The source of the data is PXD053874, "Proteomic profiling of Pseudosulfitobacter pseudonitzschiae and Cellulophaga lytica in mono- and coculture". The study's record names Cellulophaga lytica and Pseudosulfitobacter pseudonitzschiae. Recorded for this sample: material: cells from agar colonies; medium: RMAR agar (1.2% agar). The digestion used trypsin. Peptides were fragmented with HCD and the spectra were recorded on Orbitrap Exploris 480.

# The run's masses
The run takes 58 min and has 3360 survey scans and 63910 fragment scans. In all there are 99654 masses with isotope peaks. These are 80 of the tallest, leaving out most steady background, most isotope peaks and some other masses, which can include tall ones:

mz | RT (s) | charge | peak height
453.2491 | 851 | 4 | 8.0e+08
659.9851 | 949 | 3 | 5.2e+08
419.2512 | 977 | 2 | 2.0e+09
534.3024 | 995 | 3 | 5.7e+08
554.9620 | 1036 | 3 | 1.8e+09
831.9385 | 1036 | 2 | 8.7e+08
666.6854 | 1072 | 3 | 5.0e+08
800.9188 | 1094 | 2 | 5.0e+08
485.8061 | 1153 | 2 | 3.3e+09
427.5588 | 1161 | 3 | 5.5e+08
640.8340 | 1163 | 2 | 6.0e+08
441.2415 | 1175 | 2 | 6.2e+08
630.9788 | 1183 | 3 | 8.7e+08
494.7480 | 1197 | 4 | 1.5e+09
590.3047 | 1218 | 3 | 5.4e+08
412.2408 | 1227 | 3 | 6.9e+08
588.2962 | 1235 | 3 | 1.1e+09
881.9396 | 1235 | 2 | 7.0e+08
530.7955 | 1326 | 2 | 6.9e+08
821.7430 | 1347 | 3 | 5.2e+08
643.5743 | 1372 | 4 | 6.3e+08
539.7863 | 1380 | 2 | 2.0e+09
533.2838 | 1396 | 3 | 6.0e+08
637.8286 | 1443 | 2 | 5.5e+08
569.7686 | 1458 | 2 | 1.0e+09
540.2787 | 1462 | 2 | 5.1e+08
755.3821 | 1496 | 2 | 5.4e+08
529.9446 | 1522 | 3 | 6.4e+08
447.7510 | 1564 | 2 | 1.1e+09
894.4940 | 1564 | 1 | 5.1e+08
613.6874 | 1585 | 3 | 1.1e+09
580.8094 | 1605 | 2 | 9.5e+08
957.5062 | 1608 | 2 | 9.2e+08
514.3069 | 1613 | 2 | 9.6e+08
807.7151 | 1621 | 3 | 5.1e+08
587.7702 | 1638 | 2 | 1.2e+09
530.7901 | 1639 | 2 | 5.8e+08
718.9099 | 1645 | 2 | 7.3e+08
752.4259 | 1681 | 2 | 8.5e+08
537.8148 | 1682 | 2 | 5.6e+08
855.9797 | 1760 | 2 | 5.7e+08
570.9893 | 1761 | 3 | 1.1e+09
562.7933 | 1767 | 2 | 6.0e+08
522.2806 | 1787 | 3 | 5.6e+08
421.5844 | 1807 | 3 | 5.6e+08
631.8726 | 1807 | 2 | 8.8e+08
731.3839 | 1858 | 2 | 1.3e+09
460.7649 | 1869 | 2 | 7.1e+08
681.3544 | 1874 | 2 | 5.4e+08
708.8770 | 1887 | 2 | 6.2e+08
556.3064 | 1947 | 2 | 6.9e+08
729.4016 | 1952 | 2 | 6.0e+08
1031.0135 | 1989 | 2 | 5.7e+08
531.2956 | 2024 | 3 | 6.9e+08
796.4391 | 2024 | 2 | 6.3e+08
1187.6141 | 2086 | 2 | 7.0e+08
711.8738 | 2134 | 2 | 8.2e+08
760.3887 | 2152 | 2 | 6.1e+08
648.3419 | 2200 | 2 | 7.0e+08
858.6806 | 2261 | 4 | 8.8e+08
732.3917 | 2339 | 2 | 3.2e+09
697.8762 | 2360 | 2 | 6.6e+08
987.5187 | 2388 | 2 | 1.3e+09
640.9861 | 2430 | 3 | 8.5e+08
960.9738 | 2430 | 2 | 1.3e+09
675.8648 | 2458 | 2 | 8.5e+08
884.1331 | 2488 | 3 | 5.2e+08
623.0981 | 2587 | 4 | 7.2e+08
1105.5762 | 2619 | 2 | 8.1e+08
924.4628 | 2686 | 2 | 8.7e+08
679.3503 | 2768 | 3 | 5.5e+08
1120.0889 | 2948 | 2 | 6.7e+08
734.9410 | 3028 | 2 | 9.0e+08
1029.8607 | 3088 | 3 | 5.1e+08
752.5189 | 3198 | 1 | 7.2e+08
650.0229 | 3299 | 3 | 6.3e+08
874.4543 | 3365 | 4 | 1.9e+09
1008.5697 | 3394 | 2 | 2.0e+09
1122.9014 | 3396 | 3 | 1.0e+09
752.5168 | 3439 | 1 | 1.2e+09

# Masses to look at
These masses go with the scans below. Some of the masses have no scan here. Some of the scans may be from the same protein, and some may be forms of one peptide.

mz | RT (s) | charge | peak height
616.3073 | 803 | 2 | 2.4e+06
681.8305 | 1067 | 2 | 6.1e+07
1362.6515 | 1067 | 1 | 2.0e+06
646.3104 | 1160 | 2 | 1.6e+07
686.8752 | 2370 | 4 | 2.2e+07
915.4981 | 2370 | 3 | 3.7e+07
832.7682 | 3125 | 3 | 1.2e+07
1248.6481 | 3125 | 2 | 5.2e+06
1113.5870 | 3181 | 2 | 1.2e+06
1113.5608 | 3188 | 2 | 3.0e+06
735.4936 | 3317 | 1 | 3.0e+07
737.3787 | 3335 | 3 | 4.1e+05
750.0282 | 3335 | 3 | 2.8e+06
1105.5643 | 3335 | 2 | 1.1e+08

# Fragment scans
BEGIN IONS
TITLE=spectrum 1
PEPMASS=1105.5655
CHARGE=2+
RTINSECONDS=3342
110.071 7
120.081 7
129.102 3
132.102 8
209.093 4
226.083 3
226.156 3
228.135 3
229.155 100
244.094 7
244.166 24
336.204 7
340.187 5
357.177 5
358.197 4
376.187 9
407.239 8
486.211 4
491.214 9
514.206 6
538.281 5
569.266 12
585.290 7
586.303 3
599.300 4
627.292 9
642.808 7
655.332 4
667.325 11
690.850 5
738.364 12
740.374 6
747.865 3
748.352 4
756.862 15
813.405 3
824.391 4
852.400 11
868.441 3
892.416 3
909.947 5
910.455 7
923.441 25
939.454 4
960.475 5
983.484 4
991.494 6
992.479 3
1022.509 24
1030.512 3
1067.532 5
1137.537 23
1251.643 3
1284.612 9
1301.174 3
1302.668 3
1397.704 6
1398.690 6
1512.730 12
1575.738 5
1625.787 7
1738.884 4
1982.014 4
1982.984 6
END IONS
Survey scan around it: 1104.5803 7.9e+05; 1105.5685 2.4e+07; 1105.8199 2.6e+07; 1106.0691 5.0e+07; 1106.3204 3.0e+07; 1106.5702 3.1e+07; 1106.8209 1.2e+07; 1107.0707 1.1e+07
Ions assigned: [(132.10, "y1 +L"), (229.16, "y2 +P"), (358.20, "y3 +E"), (336.20, "b3 +VVH"), (407.24, "b4 +A"), (538.28, "b5 +M"), (667.33, "b6 +E"), (738.36, "b7 +A"), (852.40, "b8 +N"), (923.44, "b9 +A"), (1022.51, "b10 +V"), (1137.54, "b11 +D"), (569.27, "b11++"), (1284.61, "b12 +F"), (642.81, "b12++"), (1397.70, "b13 +L"), (1512.73, "b14 +D"), (756.86, "b14++"), (1625.79, "b15 +L"), (813.41, "b15++"), (1738.88, "b16 +L"), (991.49, "b18++ +NE"), (340.19, "y3-H2O"), (747.87, "b14-H2O++"), (748.35, "b14-NH3++"), (226.08, "int(NE-H2O)"), (228.14, "int(LN)"), (244.09, "int(NE)"), (357.18, "int(LNE)"), (376.19, "int(DFL)"), (491.21, "int(DFLD)"), (110.07, "imm(H)"), (120.08, "imm(F)")]
Best match: VVHAMEANAVDFLDLLNEPL (almost certain)

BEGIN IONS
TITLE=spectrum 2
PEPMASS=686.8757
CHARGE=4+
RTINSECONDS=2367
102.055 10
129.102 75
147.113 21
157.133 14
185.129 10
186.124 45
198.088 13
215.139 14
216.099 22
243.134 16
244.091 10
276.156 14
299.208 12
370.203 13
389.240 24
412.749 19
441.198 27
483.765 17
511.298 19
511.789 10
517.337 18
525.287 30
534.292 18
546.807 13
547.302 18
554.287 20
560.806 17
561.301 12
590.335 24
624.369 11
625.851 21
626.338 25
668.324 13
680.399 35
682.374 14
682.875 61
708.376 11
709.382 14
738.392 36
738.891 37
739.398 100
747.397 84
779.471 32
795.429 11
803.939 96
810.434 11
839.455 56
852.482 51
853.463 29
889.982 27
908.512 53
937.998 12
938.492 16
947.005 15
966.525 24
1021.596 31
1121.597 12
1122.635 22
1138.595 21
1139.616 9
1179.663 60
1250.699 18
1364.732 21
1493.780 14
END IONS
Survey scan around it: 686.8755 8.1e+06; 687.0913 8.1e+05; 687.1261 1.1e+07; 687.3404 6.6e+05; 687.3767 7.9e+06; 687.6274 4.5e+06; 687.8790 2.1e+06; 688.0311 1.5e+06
Ions assigned: [(147.11, "y1 +K"), (276.16, "y2 +E"), (389.24, "y3 +L"), (517.34, "y4 +K"), (680.40, "y5 +Y"), (779.47, "y6 +V"), (908.51, "y7 +E"), (1021.60, "y8 +L"), (511.30, "y8++"), (1122.64, "y9 +T"), (1179.66, "y10 +G"), (590.34, "y10++"), (1250.70, "y11 +A"), (625.85, "y11++"), (1364.73, "y12 +N"), (682.88, "y12++"), (1493.78, "y13 +E"), (747.40, "y13++"), (803.94, "y14++ +I"), (839.46, "y15++ +A"), (889.98, "y16++ +T"), (947.01, "y17++ +N"), (299.21, "b3 +IGK"), (624.37, "b6 +PLD"), (739.40, "b7 +D"), (370.20, "b7++"), (852.48, "b8 +I"), (966.53, "b9 +N"), (483.77, "b9++"), (534.29, "b10++ +T"), (129.10, "y1-H2O"), (738.39, "y13-H2O++"), (795.43, "y14-NH3++"), (938.00, "y17-H2O++"), (938.49, "y17-NH3++"), (525.29, "b10-H2O++"), (1121.60, "b11-NH3"), (560.81, "b11-H2O++"), (561.30, "b11-NH3++"), (738.89, "b14-H2O++"), (682.37, "parent-H2O++++"), (157.13, "int(AI-CO)"), (185.13, "int(AI)"), (186.12, "int(GK)"), (198.09, "int(NT-H2O)"), (215.14, "int(TL)"), (216.10, "int(NT)"), (243.13, "int(IE)"), (244.09, "int(EN)"), (441.20, "int(PLDD)"), (668.32, "int(PLDDIN)"), (102.06, "imm(E)")]
Best match: IGKPLDDINTAIENAGTLEVYKLEK (almost certain)

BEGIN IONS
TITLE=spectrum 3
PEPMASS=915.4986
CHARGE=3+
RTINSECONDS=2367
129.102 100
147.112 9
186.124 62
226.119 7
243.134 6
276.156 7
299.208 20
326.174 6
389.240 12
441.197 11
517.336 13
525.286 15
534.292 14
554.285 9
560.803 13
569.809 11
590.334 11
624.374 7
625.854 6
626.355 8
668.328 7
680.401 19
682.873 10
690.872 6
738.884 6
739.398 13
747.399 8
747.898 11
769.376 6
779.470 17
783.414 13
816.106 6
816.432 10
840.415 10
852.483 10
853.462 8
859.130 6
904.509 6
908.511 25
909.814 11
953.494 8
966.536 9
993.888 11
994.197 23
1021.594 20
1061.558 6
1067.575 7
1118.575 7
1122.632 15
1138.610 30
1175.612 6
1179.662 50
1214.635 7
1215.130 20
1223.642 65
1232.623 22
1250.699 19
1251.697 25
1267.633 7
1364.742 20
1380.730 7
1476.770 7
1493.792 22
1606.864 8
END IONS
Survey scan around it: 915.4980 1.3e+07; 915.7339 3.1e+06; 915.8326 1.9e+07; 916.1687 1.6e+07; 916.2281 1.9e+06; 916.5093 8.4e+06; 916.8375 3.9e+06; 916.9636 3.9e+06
Same neutral mass as scan 2, in a different charge state and at about the same time. The peaks in common include that scan's y10, y10++, y11, y11++, y12, y12++, y13 and y13++.
Ions assigned: [(147.11, "y1 +K"), (276.16, "y2 +E"), (389.24, "y3 +L"), (517.34, "y4 +K"), (680.40, "y5 +Y"), (779.47, "y6 +V"), (908.51, "y7 +E"), (1021.59, "y8 +L"), (1122.63, "y9 +T"), (1179.66, "y10 +G"), (590.33, "y10++"), (1250.70, "y11 +A"), (625.85, "y11++"), (1364.74, "y12 +N"), (682.87, "y12++"), (1493.79, "y13 +E"), (747.40, "y13++"), (1606.86, "y14 +I"), (1118.58, "y20++"), (1223.64, "y22++ +PL"), (299.21, "b3 +IGK"), (624.37, "b6 +PLD"), (739.40, "b7 +D"), (852.48, "b8 +I"), (966.54, "b9 +N"), (1067.58, "b10 +T"), (534.29, "b10++"), (1138.61, "b11 +A"), (569.81, "b11++"), (1251.70, "b12 +I"), (626.36, "b12++"), (1380.73, "b13 +E"), (690.87, "b13++"), (747.90, "b14++ +N"), (783.41, "b15++ +A"), (129.10, "y1-H2O"), (1214.64, "y22-H2O++"), (1215.13, "y22-NH3++"), (525.29, "b10-H2O++"), (560.80, "b11-H2O++"), (1476.77, "b14-H2O"), (738.88, "b14-H2O++"), (909.81, "parent-NH3+++"), (186.12, "int(GK)"), (243.13, "int(IE)"), (326.17, "int(PLD)"), (441.20, "int(PLDD)"), (554.29, "int(PLDDI)"), (668.33, "int(PLDDIN)")]
Best match: IGKPLDDINTAIENAGTLEVYKLEK (almost certain)

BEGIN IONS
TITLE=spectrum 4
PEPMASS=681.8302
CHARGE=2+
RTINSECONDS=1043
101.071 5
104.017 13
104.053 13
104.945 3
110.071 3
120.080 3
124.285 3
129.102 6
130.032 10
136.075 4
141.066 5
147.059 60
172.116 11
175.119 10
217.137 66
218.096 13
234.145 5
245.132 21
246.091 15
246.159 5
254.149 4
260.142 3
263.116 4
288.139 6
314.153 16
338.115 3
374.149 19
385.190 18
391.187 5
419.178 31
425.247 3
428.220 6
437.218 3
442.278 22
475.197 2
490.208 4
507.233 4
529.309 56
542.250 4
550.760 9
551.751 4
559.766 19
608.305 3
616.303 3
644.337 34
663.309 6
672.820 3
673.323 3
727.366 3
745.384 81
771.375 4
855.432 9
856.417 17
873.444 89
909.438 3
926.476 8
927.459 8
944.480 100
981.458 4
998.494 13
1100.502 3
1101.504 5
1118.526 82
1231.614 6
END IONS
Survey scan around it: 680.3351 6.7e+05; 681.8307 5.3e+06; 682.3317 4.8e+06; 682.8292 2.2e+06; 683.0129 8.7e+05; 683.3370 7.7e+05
Ions assigned: [(175.12, "y1 +R"), (246.16, "y2 +A"), (442.28, "y4 +PV"), (529.31, "y5 +S"), (644.34, "y6 +D"), (745.38, "y7 +T"), (873.44, "y8 +Q"), (944.48, "y9 +A"), (1118.53, "y10 +C[+71.0371]"), (559.77, "y10++"), (1231.61, "y11 +L"), (616.30, "y11++"), (245.13, "b2 +ML"), (419.18, "b3 +C[+71.0371]"), (425.25, "y4-NH3"), (855.43, "y8-H2O"), (856.42, "y8-NH3"), (428.22, "y8-H2O++"), (926.48, "y9-H2O"), (927.46, "y9-NH3"), (1101.50, "y10-NH3"), (550.76, "y10-H2O++"), (217.14, "a2"), (391.19, "a3"), (672.82, "parent-H2O++"), (673.32, "parent-NH3++"), (218.10, "int(C[+71.0371]A-CO)"), (246.09, "int(C[+71.0371]A)"), (260.14, "int(LC[+71.0371]-CO)"), (288.14, "int(LC[+71.0371])"), (374.15, "int(C[+71.0371]AQ)"), (475.20, "int(C[+71.0371]AQT)"), (101.07, "imm(Q)"), (104.05, "imm(M)")]
Best match: MLC[+71.0371]AQTDSPVAR (highly likely)

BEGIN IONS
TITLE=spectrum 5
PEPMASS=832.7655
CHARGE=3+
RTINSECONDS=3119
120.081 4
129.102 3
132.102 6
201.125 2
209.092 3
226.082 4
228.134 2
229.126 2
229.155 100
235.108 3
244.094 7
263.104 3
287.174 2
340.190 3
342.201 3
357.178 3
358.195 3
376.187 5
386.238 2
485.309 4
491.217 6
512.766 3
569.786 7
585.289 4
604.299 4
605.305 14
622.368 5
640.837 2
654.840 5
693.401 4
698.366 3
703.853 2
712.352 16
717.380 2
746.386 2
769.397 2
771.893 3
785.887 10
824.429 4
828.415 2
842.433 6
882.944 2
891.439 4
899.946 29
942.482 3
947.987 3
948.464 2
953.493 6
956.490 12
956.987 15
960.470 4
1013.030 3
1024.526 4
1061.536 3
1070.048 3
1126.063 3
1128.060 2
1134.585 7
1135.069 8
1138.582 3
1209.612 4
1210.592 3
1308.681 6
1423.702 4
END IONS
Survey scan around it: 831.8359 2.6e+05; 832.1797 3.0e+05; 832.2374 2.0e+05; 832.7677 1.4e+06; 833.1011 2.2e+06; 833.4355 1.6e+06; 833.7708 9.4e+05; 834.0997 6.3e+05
Compared with scan 1, the neutral mass is about 286.16 Da heavier. Recurring here: that scan's y1, y2 and y3. Shifted by that mass: scan 1's b3 to 622.37 (b6 here), b4 to 693.40 (b7 here), b5 to 824.43 (b8 here), b6 to 953.49 (b9 here), b7 to 1024.53 (b10 here).
Ions assigned: [(132.10, "y1 +L"), (229.16, "y2 +P"), (358.20, "y3 +E"), (287.17, "b3 +TGK"), (386.24, "b4 +V"), (485.31, "b5 +V"), (622.37, "b6 +H"), (693.40, "b7 +A"), (824.43, "b8 +M"), (953.49, "b9 +E"), (1024.53, "b10 +A"), (512.77, "b10++"), (1138.58, "b11 +N"), (569.79, "b11++"), (1209.61, "b12 +A"), (605.31, "b12++"), (1308.68, "b13 +V"), (654.84, "b13++"), (1423.70, "b14 +D"), (712.35, "b14++"), (785.89, "b15++ +F"), (842.43, "b16++ +L"), (899.95, "b17++ +D"), (956.49, "b18++ +L"), (1013.03, "b19++ +L"), (1070.05, "b20++ +N"), (1134.59, "b21++ +E"), (340.19, "y3-H2O"), (703.85, "b14-NH3++"), (891.44, "b17-NH3++"), (947.99, "b18-NH3++"), (1061.54, "b20-NH3++"), (1126.06, "b21-NH3++"), (226.08, "int(NE-H2O)"), (228.13, "int(LN)"), (235.11, "int(DF-CO)"), (244.09, "int(NE)"), (263.10, "int(DF)"), (342.20, "int(LDL)"), (357.18, "int(LNE)"), (376.19, "int(DFL)"), (491.22, "int(DFLD)"), (120.08, "imm(F)"), (956.99, "b18++ 13C")]
Best match: TGKVVHAMEANAVDFLDLLNEPL (almost certain)

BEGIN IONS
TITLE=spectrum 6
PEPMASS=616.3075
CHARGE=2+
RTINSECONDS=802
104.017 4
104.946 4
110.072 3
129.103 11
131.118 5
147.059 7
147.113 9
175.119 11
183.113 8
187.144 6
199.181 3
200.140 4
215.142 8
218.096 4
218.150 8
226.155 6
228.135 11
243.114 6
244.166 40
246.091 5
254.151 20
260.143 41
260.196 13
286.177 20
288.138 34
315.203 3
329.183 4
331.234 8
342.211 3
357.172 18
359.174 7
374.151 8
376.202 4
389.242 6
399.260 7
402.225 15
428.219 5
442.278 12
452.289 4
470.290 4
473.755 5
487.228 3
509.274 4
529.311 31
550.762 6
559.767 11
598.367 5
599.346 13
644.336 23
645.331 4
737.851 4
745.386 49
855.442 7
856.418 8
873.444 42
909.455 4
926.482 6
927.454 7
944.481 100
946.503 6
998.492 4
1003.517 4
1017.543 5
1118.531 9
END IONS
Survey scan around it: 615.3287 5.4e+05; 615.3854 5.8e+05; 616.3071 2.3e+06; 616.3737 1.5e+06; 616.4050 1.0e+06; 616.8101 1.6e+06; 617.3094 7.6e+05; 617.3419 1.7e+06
Compared with scan 4, this peptide measures about 131.05 Da lighter. The peaks in common include scan 4's y4, y5, y6, y7, y8, y9, y10 and y10++. Shifted by that mass: that scan's b3 to 288.14 (b2 here).
Ions assigned: [(175.12, "y1 +R"), (442.28, "y4 +PVA"), (529.31, "y5 +S"), (644.34, "y6 +D"), (745.39, "y7 +T"), (873.44, "y8 +Q"), (944.48, "y9 +A"), (1118.53, "y10 +C[+71.0371]"), (559.77, "y10++"), (288.14, "b2 +LC[+71.0371]"), (359.17, "b3 +A"), (856.42, "y8-NH3"), (428.22, "y8-H2O++"), (927.45, "y9-NH3"), (550.76, "y10-H2O++"), (260.14, "a2"), (218.10, "int(C[+71.0371]A-CO)"), (246.09, "int(C[+71.0371]A)"), (374.15, "int(C[+71.0371]AQ)")]
Best match: LC[+71.0371]AQTDSPVAR (highly likely)

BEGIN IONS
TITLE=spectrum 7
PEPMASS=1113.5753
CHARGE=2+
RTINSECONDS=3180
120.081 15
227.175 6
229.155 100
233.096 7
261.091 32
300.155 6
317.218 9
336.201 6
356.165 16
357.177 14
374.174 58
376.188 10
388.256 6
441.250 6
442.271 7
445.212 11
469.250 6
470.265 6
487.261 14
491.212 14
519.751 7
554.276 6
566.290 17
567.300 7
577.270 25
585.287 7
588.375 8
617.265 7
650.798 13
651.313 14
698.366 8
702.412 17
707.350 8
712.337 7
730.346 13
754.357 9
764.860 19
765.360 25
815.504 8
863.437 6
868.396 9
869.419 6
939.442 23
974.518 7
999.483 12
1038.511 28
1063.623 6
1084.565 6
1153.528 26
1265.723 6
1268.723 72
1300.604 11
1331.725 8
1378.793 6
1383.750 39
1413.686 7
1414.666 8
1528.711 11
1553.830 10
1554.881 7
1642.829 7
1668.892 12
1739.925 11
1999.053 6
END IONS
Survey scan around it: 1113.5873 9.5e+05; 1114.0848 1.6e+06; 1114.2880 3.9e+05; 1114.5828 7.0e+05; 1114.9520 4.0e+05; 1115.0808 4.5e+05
Against scan 1, the neutral mass is about 16.02 Da heavier. Shared peaks include that scan's b3 and y2. Moved by the same mass, divided by the ion's charge: that scan's b9 to 939.44, b10 to 1038.51, b11++ to 577.27, b12 to 1300.60, b14++ to 764.86.
Ions assigned: [(229.16, "y2 +PL"), (336.20, "b3 +VVH"), (554.28, "b5 +AM[+15.9949]"), (754.36, "b7 +EA"), (868.40, "b8 +N"), (939.44, "b9 +A"), (1038.51, "b10 +V"), (519.75, "b10++"), (1153.53, "b11 +D"), (577.27, "b11++"), (1300.60, "b12 +F"), (650.80, "b12++"), (1413.69, "b13 +L"), (707.35, "b13++"), (1528.71, "b14 +D"), (764.86, "b14++"), (999.48, "b18++"), (869.42, "b16-NH3++"), (357.18, "int(LNE)"), (376.19, "int(DFL)"), (470.27, "int(LLNE)"), (491.21, "int(DFLD)"), (120.08, "imm(F)"), (765.36, "b14++ 13C")]
Best match: VVHAM[+15.9949]EANAVDFLDLLNEPL (highly likely)

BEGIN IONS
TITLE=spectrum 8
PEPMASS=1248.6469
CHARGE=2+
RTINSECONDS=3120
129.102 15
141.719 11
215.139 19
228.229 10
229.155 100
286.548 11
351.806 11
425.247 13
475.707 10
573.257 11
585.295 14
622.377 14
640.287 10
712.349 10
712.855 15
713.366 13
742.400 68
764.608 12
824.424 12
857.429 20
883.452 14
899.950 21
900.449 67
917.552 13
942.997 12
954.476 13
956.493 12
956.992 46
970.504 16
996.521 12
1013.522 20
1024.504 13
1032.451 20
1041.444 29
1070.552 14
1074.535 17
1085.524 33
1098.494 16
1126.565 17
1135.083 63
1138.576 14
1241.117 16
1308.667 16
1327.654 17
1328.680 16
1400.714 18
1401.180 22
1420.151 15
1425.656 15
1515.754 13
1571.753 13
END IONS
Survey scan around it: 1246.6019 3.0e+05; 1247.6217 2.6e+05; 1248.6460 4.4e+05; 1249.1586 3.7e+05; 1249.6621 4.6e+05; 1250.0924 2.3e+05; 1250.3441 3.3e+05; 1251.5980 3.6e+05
Same neutral mass as scan 5, in a different charge state and at about the same time. Shared peaks include that scan's b6, b10, b11, b13, b14++, b17++, b18++ and y2.
Ions assigned: [(229.16, "y2 +PL"), (622.38, "b6"), (1024.50, "b10"), (1138.58, "b11 +N"), (1308.67, "b13 +AV"), (712.35, "b14++ +D"), (899.95, "b17++ +FLD"), (956.49, "b18++ +L"), (712.86, "b14++ 13C")]
Best match: TGKVVHAMEANAVDFLDLLNEPL (highly likely)

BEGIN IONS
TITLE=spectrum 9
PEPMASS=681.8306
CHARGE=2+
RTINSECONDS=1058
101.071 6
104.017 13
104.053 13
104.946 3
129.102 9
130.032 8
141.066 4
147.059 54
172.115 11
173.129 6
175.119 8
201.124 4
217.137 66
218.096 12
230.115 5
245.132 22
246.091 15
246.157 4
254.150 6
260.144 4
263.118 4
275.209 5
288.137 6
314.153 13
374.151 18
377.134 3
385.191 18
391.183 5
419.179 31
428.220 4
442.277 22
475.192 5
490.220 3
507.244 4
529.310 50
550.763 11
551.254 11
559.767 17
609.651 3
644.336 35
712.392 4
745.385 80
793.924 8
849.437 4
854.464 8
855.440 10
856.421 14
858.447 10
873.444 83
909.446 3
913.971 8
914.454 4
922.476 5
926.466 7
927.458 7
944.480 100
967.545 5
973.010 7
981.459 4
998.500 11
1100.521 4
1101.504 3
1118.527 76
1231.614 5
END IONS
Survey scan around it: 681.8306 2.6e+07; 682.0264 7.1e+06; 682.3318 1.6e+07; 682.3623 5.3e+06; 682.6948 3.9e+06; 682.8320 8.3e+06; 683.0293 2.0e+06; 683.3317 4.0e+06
Same precursor as scan 4 and at about the same time. Recurring here: that scan's y5, y6, y7, y8, y9, y10, y10++ and y11.
Ions assigned: [(175.12, "y1 +R"), (246.16, "y2 +A"), (442.28, "y4 +PV"), (529.31, "y5 +S"), (644.34, "y6 +D"), (745.39, "y7 +T"), (873.44, "y8 +Q"), (944.48, "y9 +A"), (1118.53, "y10 +C[+71.0371]"), (559.77, "y10++"), (1231.61, "y11 +L"), (245.13, "b2 +ML"), (419.18, "b3 +C[+71.0371]"), (490.22, "b4 +A"), (855.44, "y8-H2O"), (856.42, "y8-NH3"), (428.22, "y8-H2O++"), (926.47, "y9-H2O"), (927.46, "y9-NH3"), (1100.52, "y10-H2O"), (1101.50, "y10-NH3"), (550.76, "y10-H2O++"), (551.25, "y10-NH3++"), (217.14, "a2"), (391.18, "a3"), (218.10, "int(C[+71.0371]A-CO)"), (230.12, "int(QT)"), (246.09, "int(C[+71.0371]A)"), (260.14, "int(LC[+71.0371]-CO)"), (288.14, "int(LC[+71.0371])"), (374.15, "int(C[+71.0371]AQ)"), (101.07, "imm(Q)"), (104.05, "imm(M)")]
Best match: MLC[+71.0371]AQTDSPVAR (highly likely)

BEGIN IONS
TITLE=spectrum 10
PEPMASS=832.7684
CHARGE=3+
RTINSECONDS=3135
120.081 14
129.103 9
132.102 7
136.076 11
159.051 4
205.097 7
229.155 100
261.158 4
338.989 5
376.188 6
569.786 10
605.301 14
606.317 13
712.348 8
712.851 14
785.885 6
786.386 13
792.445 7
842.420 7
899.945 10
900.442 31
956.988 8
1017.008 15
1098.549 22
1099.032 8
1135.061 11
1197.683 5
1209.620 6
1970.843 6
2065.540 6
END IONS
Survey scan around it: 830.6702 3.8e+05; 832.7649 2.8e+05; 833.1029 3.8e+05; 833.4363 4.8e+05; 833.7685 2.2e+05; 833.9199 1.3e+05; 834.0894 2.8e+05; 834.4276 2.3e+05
The same neutral mass as scan 8, at another charge and at about the same time. The peaks in common include that scan's b14++, b17++ and y2.
Ions assigned: [(132.10, "y1 +L"), (229.16, "y2 +P"), (569.79, "b11++"), (1209.62, "b12 +A"), (605.30, "b12++"), (712.35, "b14++ +VD"), (785.89, "b15++ +F"), (842.42, "b16++ +L"), (899.95, "b17++ +D"), (261.16, "int(FL)"), (376.19, "int(DFL)"), (120.08, "imm(F)"), (712.85, "b14++ 13C")]
Best match: TGKVVHAMEANAVDFLDLLNEPL (highly likely)

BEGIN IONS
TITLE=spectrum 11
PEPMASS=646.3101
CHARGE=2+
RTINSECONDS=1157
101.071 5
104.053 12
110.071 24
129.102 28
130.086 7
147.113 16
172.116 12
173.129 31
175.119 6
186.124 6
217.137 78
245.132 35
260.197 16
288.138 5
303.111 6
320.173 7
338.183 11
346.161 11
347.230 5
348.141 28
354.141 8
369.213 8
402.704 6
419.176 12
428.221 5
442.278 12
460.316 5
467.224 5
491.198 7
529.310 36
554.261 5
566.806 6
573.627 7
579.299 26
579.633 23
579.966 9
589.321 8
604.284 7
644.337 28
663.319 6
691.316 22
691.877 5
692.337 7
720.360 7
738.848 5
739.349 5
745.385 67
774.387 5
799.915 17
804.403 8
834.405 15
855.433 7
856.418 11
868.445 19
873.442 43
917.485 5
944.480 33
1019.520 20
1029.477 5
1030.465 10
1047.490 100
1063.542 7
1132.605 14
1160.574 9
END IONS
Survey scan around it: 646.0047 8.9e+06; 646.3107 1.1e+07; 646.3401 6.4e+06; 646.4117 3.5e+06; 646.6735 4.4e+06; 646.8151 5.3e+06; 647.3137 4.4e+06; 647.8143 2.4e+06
Against scan 4, this peptide measures about 71.04 Da lighter. The peaks in common include scan 4's b2, y1, y4, y5, y6, y7, y8 and y9. Moved by the same mass: that scan's b3 to 348.14, y10 to 1047.49, y11 to 1160.57.
Ions assigned: [(175.12, "y1 +R"), (442.28, "y4 +PVA"), (529.31, "y5 +S"), (644.34, "y6 +D"), (745.39, "y7 +T"), (873.44, "y8 +Q"), (944.48, "y9 +A"), (1047.49, "y10 +C"), (1160.57, "y11 +L"), (245.13, "b2 +ML"), (348.14, "b3 +C"), (419.18, "b4 +A"), (855.43, "y8-H2O"), (856.42, "y8-NH3"), (428.22, "y8-H2O++"), (1029.48, "y10-H2O"), (1030.47, "y10-NH3"), (217.14, "a2"), (288.14, "int(LCA)"), (303.11, "int(CAQ)"), (101.07, "imm(Q)"), (104.05, "imm(M)")]
Best match: MLCAQTDSPVAR (highly likely)

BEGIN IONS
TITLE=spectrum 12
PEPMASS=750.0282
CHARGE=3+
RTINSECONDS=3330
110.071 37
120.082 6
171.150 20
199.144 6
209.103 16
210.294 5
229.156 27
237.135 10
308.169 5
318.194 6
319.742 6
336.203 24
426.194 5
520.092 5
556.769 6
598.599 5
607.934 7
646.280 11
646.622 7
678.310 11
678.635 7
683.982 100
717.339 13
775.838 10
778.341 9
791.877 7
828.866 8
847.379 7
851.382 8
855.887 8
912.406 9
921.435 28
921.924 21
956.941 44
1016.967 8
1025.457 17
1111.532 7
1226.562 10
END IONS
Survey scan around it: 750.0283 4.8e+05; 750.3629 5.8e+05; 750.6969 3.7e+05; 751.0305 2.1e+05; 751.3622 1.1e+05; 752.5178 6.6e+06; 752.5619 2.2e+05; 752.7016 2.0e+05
Ions assigned: [(229.16, "y2 +PL"), (851.38, "y7"), (1111.53, "y9 +FL"), (1226.56, "y10 +D"), (1025.46, "y18++"), (683.98, "y18+++"), (199.14, "b2 +VV"), (336.20, "b3 +H"), (775.84, "b14++"), (1016.97, "y18-NH3++"), (318.19, "b3-H2O"), (171.15, "a2"), (110.07, "imm(H)"), (120.08, "imm(F)")]
Best match: VVHAMEANAVDFLDLLNEPL and a calcium ion in place of two protons (+37.947 Da), position not fixed by the fragments (about even)

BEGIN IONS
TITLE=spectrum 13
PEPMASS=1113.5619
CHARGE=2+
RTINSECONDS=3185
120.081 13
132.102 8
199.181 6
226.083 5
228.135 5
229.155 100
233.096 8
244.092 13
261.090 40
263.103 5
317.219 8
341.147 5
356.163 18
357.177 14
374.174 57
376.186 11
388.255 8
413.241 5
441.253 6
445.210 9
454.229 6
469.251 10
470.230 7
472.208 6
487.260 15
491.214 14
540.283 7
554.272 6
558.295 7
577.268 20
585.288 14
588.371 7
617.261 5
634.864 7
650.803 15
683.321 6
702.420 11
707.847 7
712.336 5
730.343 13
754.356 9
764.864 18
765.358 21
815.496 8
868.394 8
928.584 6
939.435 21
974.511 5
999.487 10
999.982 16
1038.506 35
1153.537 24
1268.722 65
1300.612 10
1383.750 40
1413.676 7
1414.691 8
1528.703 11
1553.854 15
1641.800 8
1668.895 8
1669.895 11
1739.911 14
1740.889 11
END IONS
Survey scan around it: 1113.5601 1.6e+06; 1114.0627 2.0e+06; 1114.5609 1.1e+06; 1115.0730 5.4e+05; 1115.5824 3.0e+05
Same precursor as scan 7 and at about the same time. The peaks in common include that scan's b11++, b12, b12++, b13, b14, b14++, b18++ and y2.
Ions assigned: [(132.10, "y1 +L"), (229.16, "y2 +P"), (554.27, "b5"), (683.32, "b6 +E"), (754.36, "b7 +A"), (868.39, "b8 +N"), (939.44, "b9 +A"), (1038.51, "b10 +V"), (1153.54, "b11 +D"), (577.27, "b11++"), (1300.61, "b12 +F"), (650.80, "b12++"), (1413.68, "b13 +L"), (1528.70, "b14 +D"), (764.86, "b14++"), (1641.80, "b15 +L"), (999.49, "b18++ +LNE"), (454.23, "y4-H2O"), (974.51, "b10-CH4SO"), (341.15, "int(NEP)"), (357.18, "int(LNE)"), (376.19, "int(DFL)"), (491.21, "int(DFLD)"), (120.08, "imm(F)"), (999.98, "b18++ 13C"), (1414.69, "b13 13C")]
Best match: VVHAM[+15.9949]EANAVDFLDLLNEPL (almost certain)

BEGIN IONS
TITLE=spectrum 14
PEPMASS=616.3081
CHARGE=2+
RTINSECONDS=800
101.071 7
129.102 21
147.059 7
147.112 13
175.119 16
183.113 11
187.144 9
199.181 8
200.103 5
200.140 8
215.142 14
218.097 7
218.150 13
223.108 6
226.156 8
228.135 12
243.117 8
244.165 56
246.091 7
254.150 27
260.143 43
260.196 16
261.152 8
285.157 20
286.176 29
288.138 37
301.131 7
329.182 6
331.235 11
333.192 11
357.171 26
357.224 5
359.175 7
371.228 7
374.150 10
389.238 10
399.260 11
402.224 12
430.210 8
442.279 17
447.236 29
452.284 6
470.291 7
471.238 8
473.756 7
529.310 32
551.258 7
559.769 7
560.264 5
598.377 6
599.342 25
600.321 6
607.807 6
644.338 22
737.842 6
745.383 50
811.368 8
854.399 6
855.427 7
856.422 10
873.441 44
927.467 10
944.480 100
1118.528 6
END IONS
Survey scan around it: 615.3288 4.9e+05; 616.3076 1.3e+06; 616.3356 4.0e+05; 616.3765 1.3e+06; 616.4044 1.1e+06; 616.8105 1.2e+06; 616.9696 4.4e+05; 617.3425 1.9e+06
Same precursor as scan 6 and at about the same time. The peaks in common include scan 6's y4, y5, y6, y7, y8, y9, y10 and y10++.
Ions assigned: [(175.12, "y1 +R"), (442.28, "y4 +PVA"), (529.31, "y5 +S"), (644.34, "y6 +D"), (745.38, "y7 +T"), (873.44, "y8 +Q"), (944.48, "y9 +A"), (1118.53, "y10 +C[+71.0371]"), (559.77, "y10++"), (288.14, "b2 +LC[+71.0371]"), (359.18, "b3 +A"), (855.43, "y8-H2O"), (856.42, "y8-NH3"), (551.26, "y10-NH3++"), (260.14, "a2"), (200.10, "int(AQ)"), (218.10, "int(C[+71.0371]A-CO)"), (246.09, "int(C[+71.0371]A)"), (374.15, "int(C[+71.0371]AQ)"), (101.07, "imm(Q)")]
Best match: LC[+71.0371]AQTDSPVAR (highly likely)

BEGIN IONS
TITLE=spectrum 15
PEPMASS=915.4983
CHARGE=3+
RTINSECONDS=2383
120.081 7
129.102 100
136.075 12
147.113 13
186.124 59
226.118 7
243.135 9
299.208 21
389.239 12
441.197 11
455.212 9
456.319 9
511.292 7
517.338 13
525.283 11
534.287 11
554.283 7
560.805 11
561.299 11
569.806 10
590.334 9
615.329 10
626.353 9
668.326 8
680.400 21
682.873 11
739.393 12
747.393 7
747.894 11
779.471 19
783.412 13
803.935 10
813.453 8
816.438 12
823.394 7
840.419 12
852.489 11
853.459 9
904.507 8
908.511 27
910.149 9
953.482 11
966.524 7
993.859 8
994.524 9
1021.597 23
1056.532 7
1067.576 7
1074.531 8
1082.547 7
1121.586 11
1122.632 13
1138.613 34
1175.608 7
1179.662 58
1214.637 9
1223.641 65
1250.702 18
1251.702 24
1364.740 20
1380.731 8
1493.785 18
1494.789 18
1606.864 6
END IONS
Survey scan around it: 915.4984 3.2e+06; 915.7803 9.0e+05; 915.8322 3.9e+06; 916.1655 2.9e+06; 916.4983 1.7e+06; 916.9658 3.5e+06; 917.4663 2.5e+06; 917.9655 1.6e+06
Same neutral mass as scan 2, at another charge and at about the same time. Recurring here: scan 2's y10, y10++, y11, y12, y12++, y13, y13++ and y14++.
Ions assigned: [(147.11, "y1 +K"), (389.24, "y3 +LE"), (517.34, "y4 +K"), (680.40, "y5 +Y"), (779.47, "y6 +V"), (908.51, "y7 +E"), (1021.60, "y8 +L"), (511.29, "y8++"), (1122.63, "y9 +T"), (1179.66, "y10 +G"), (590.33, "y10++"), (1250.70, "y11 +A"), (1364.74, "y12 +N"), (682.87, "y12++"), (1493.79, "y13 +E"), (747.39, "y13++"), (1606.86, "y14 +I"), (803.94, "y14++"), (1223.64, "y22++"), (299.21, "b3 +IGK"), (739.39, "b7"), (852.49, "b8 +I"), (966.52, "b9 +N"), (1067.58, "b10 +T"), (534.29, "b10++"), (1138.61, "b11 +A"), (569.81, "b11++"), (1251.70, "b12 +I"), (626.35, "b12++"), (1380.73, "b13 +E"), (1494.79, "b14 +N"), (747.89, "b14++"), (783.41, "b15++ +A"), (129.10, "y1-H2O"), (994.52, "y18-H2O++"), (1214.64, "y22-H2O++"), (525.28, "b10-H2O++"), (1121.59, "b11-NH3"), (560.81, "b11-H2O++"), (561.30, "b11-NH3++"), (186.12, "int(GK)"), (243.14, "int(IE)"), (441.20, "int(PLDD)"), (554.28, "int(PLDDI)"), (668.33, "int(PLDDIN)"), (136.08, "imm(Y)")]
Best match: IGKPLDDINTAIENAGTLEVYKLEK (almost certain)

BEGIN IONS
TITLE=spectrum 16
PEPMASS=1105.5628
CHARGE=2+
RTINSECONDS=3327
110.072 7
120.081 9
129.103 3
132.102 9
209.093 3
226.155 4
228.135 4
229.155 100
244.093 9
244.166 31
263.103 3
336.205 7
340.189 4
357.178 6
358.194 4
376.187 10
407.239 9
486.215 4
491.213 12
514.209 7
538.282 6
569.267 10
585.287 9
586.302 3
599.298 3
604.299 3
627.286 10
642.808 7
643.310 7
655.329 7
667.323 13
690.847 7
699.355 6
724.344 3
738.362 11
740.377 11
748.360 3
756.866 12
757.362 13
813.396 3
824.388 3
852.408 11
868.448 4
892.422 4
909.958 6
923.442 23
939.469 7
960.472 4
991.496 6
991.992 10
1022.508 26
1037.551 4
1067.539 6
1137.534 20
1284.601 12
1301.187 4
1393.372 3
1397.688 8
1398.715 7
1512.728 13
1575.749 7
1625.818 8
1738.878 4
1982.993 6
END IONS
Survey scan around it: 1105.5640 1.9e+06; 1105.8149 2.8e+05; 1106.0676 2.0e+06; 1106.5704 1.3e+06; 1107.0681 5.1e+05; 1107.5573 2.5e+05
The same precursor as scan 1 and at about the same time. Recurring here: that scan's b14++, b15, b15++, b16, b18++, y1, y2 and y3.
Ions assigned: [(132.10, "y1 +L"), (229.16, "y2 +P"), (358.19, "y3 +E"), (336.21, "b3 +VVH"), (407.24, "b4 +A"), (538.28, "b5 +M"), (667.32, "b6 +E"), (738.36, "b7 +A"), (852.41, "b8 +N"), (923.44, "b9 +A"), (1022.51, "b10 +V"), (1137.53, "b11 +D"), (569.27, "b11++"), (1284.60, "b12 +F"), (642.81, "b12++"), (1397.69, "b13 +L"), (699.36, "b13++"), (1512.73, "b14 +D"), (756.87, "b14++"), (1625.82, "b15 +L"), (813.40, "b15++"), (1738.88, "b16 +L"), (991.50, "b18++ +NE"), (340.19, "y3-H2O"), (690.85, "b13-NH3++"), (748.36, "b14-NH3++"), (228.14, "int(LN)"), (244.09, "int(NE)"), (263.10, "int(DF)"), (357.18, "int(LNE)"), (376.19, "int(DFL)"), (491.21, "int(DFLD)"), (110.07, "imm(H)"), (120.08, "imm(F)"), (643.31, "b12++ 13C"), (757.36, "b14++ 13C"), (991.99, "b18++ 13C")]
Best match: VVHAMEANAVDFLDLLNEPL (almost certain)

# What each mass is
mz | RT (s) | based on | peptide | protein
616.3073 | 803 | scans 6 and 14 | LC[+71.0371]AQTDSPVAR | MotA/TolQ/ExbB proton channel (F0RDV0)
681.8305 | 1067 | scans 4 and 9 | MLC[+71.0371]AQTDSPVAR | MotA/TolQ/ExbB proton channel (F0RDV0)
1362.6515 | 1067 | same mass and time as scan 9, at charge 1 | MLC[+71.0371]AQTDSPVAR | MotA/TolQ/ExbB proton channel (F0RDV0)
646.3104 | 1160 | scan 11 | MLCAQTDSPVAR | MotA/TolQ/ExbB proton channel (F0RDV0)
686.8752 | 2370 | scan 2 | IGKPLDDINTAIENAGTLEVYKLEK | MotA/TolQ/ExbB proton channel (F0RDV0)
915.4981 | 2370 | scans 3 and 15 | IGKPLDDINTAIENAGTLEVYKLEK | MotA/TolQ/ExbB proton channel (F0RDV0)
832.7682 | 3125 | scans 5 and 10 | TGKVVHAMEANAVDFLDLLNEPL | MotA/TolQ/ExbB proton channel (F0RDV0)
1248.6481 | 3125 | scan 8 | TGKVVHAMEANAVDFLDLLNEPL | MotA/TolQ/ExbB proton channel (F0RDV0)
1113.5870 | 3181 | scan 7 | VVHAM[+15.9949]EANAVDFLDLLNEPL | MotA/TolQ/ExbB proton channel (F0RDV0)
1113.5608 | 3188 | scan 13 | VVHAM[+15.9949]EANAVDFLDLLNEPL | MotA/TolQ/ExbB proton channel (F0RDV0)
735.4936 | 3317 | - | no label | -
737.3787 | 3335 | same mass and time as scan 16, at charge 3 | VVHAMEANAVDFLDLLNEPL | MotA/TolQ/ExbB proton channel (F0RDV0)
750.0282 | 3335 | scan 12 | VVHAMEANAVDFLDLLNEPL with a calcium ion in place of two protons (+37.947 Da); the site is not settled (only a guess) | MotA/TolQ/ExbB proton channel (F0RDV0), if the peptide is right
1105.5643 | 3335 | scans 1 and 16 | VVHAMEANAVDFLDLLNEPL | MotA/TolQ/ExbB proton channel (F0RDV0)

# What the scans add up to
- Scans 1, 2, 3, 4, 5, 6, 7, 8, 9, 10, 11, 13, 14, 15 and 16: 5 peptides of MotA/TolQ/ExbB proton channel (Celly_2039, F0RDV0). These scans cover residues 89-100, 109-133 and 208-230 of its 230 residues. Scan 12 may belong here too.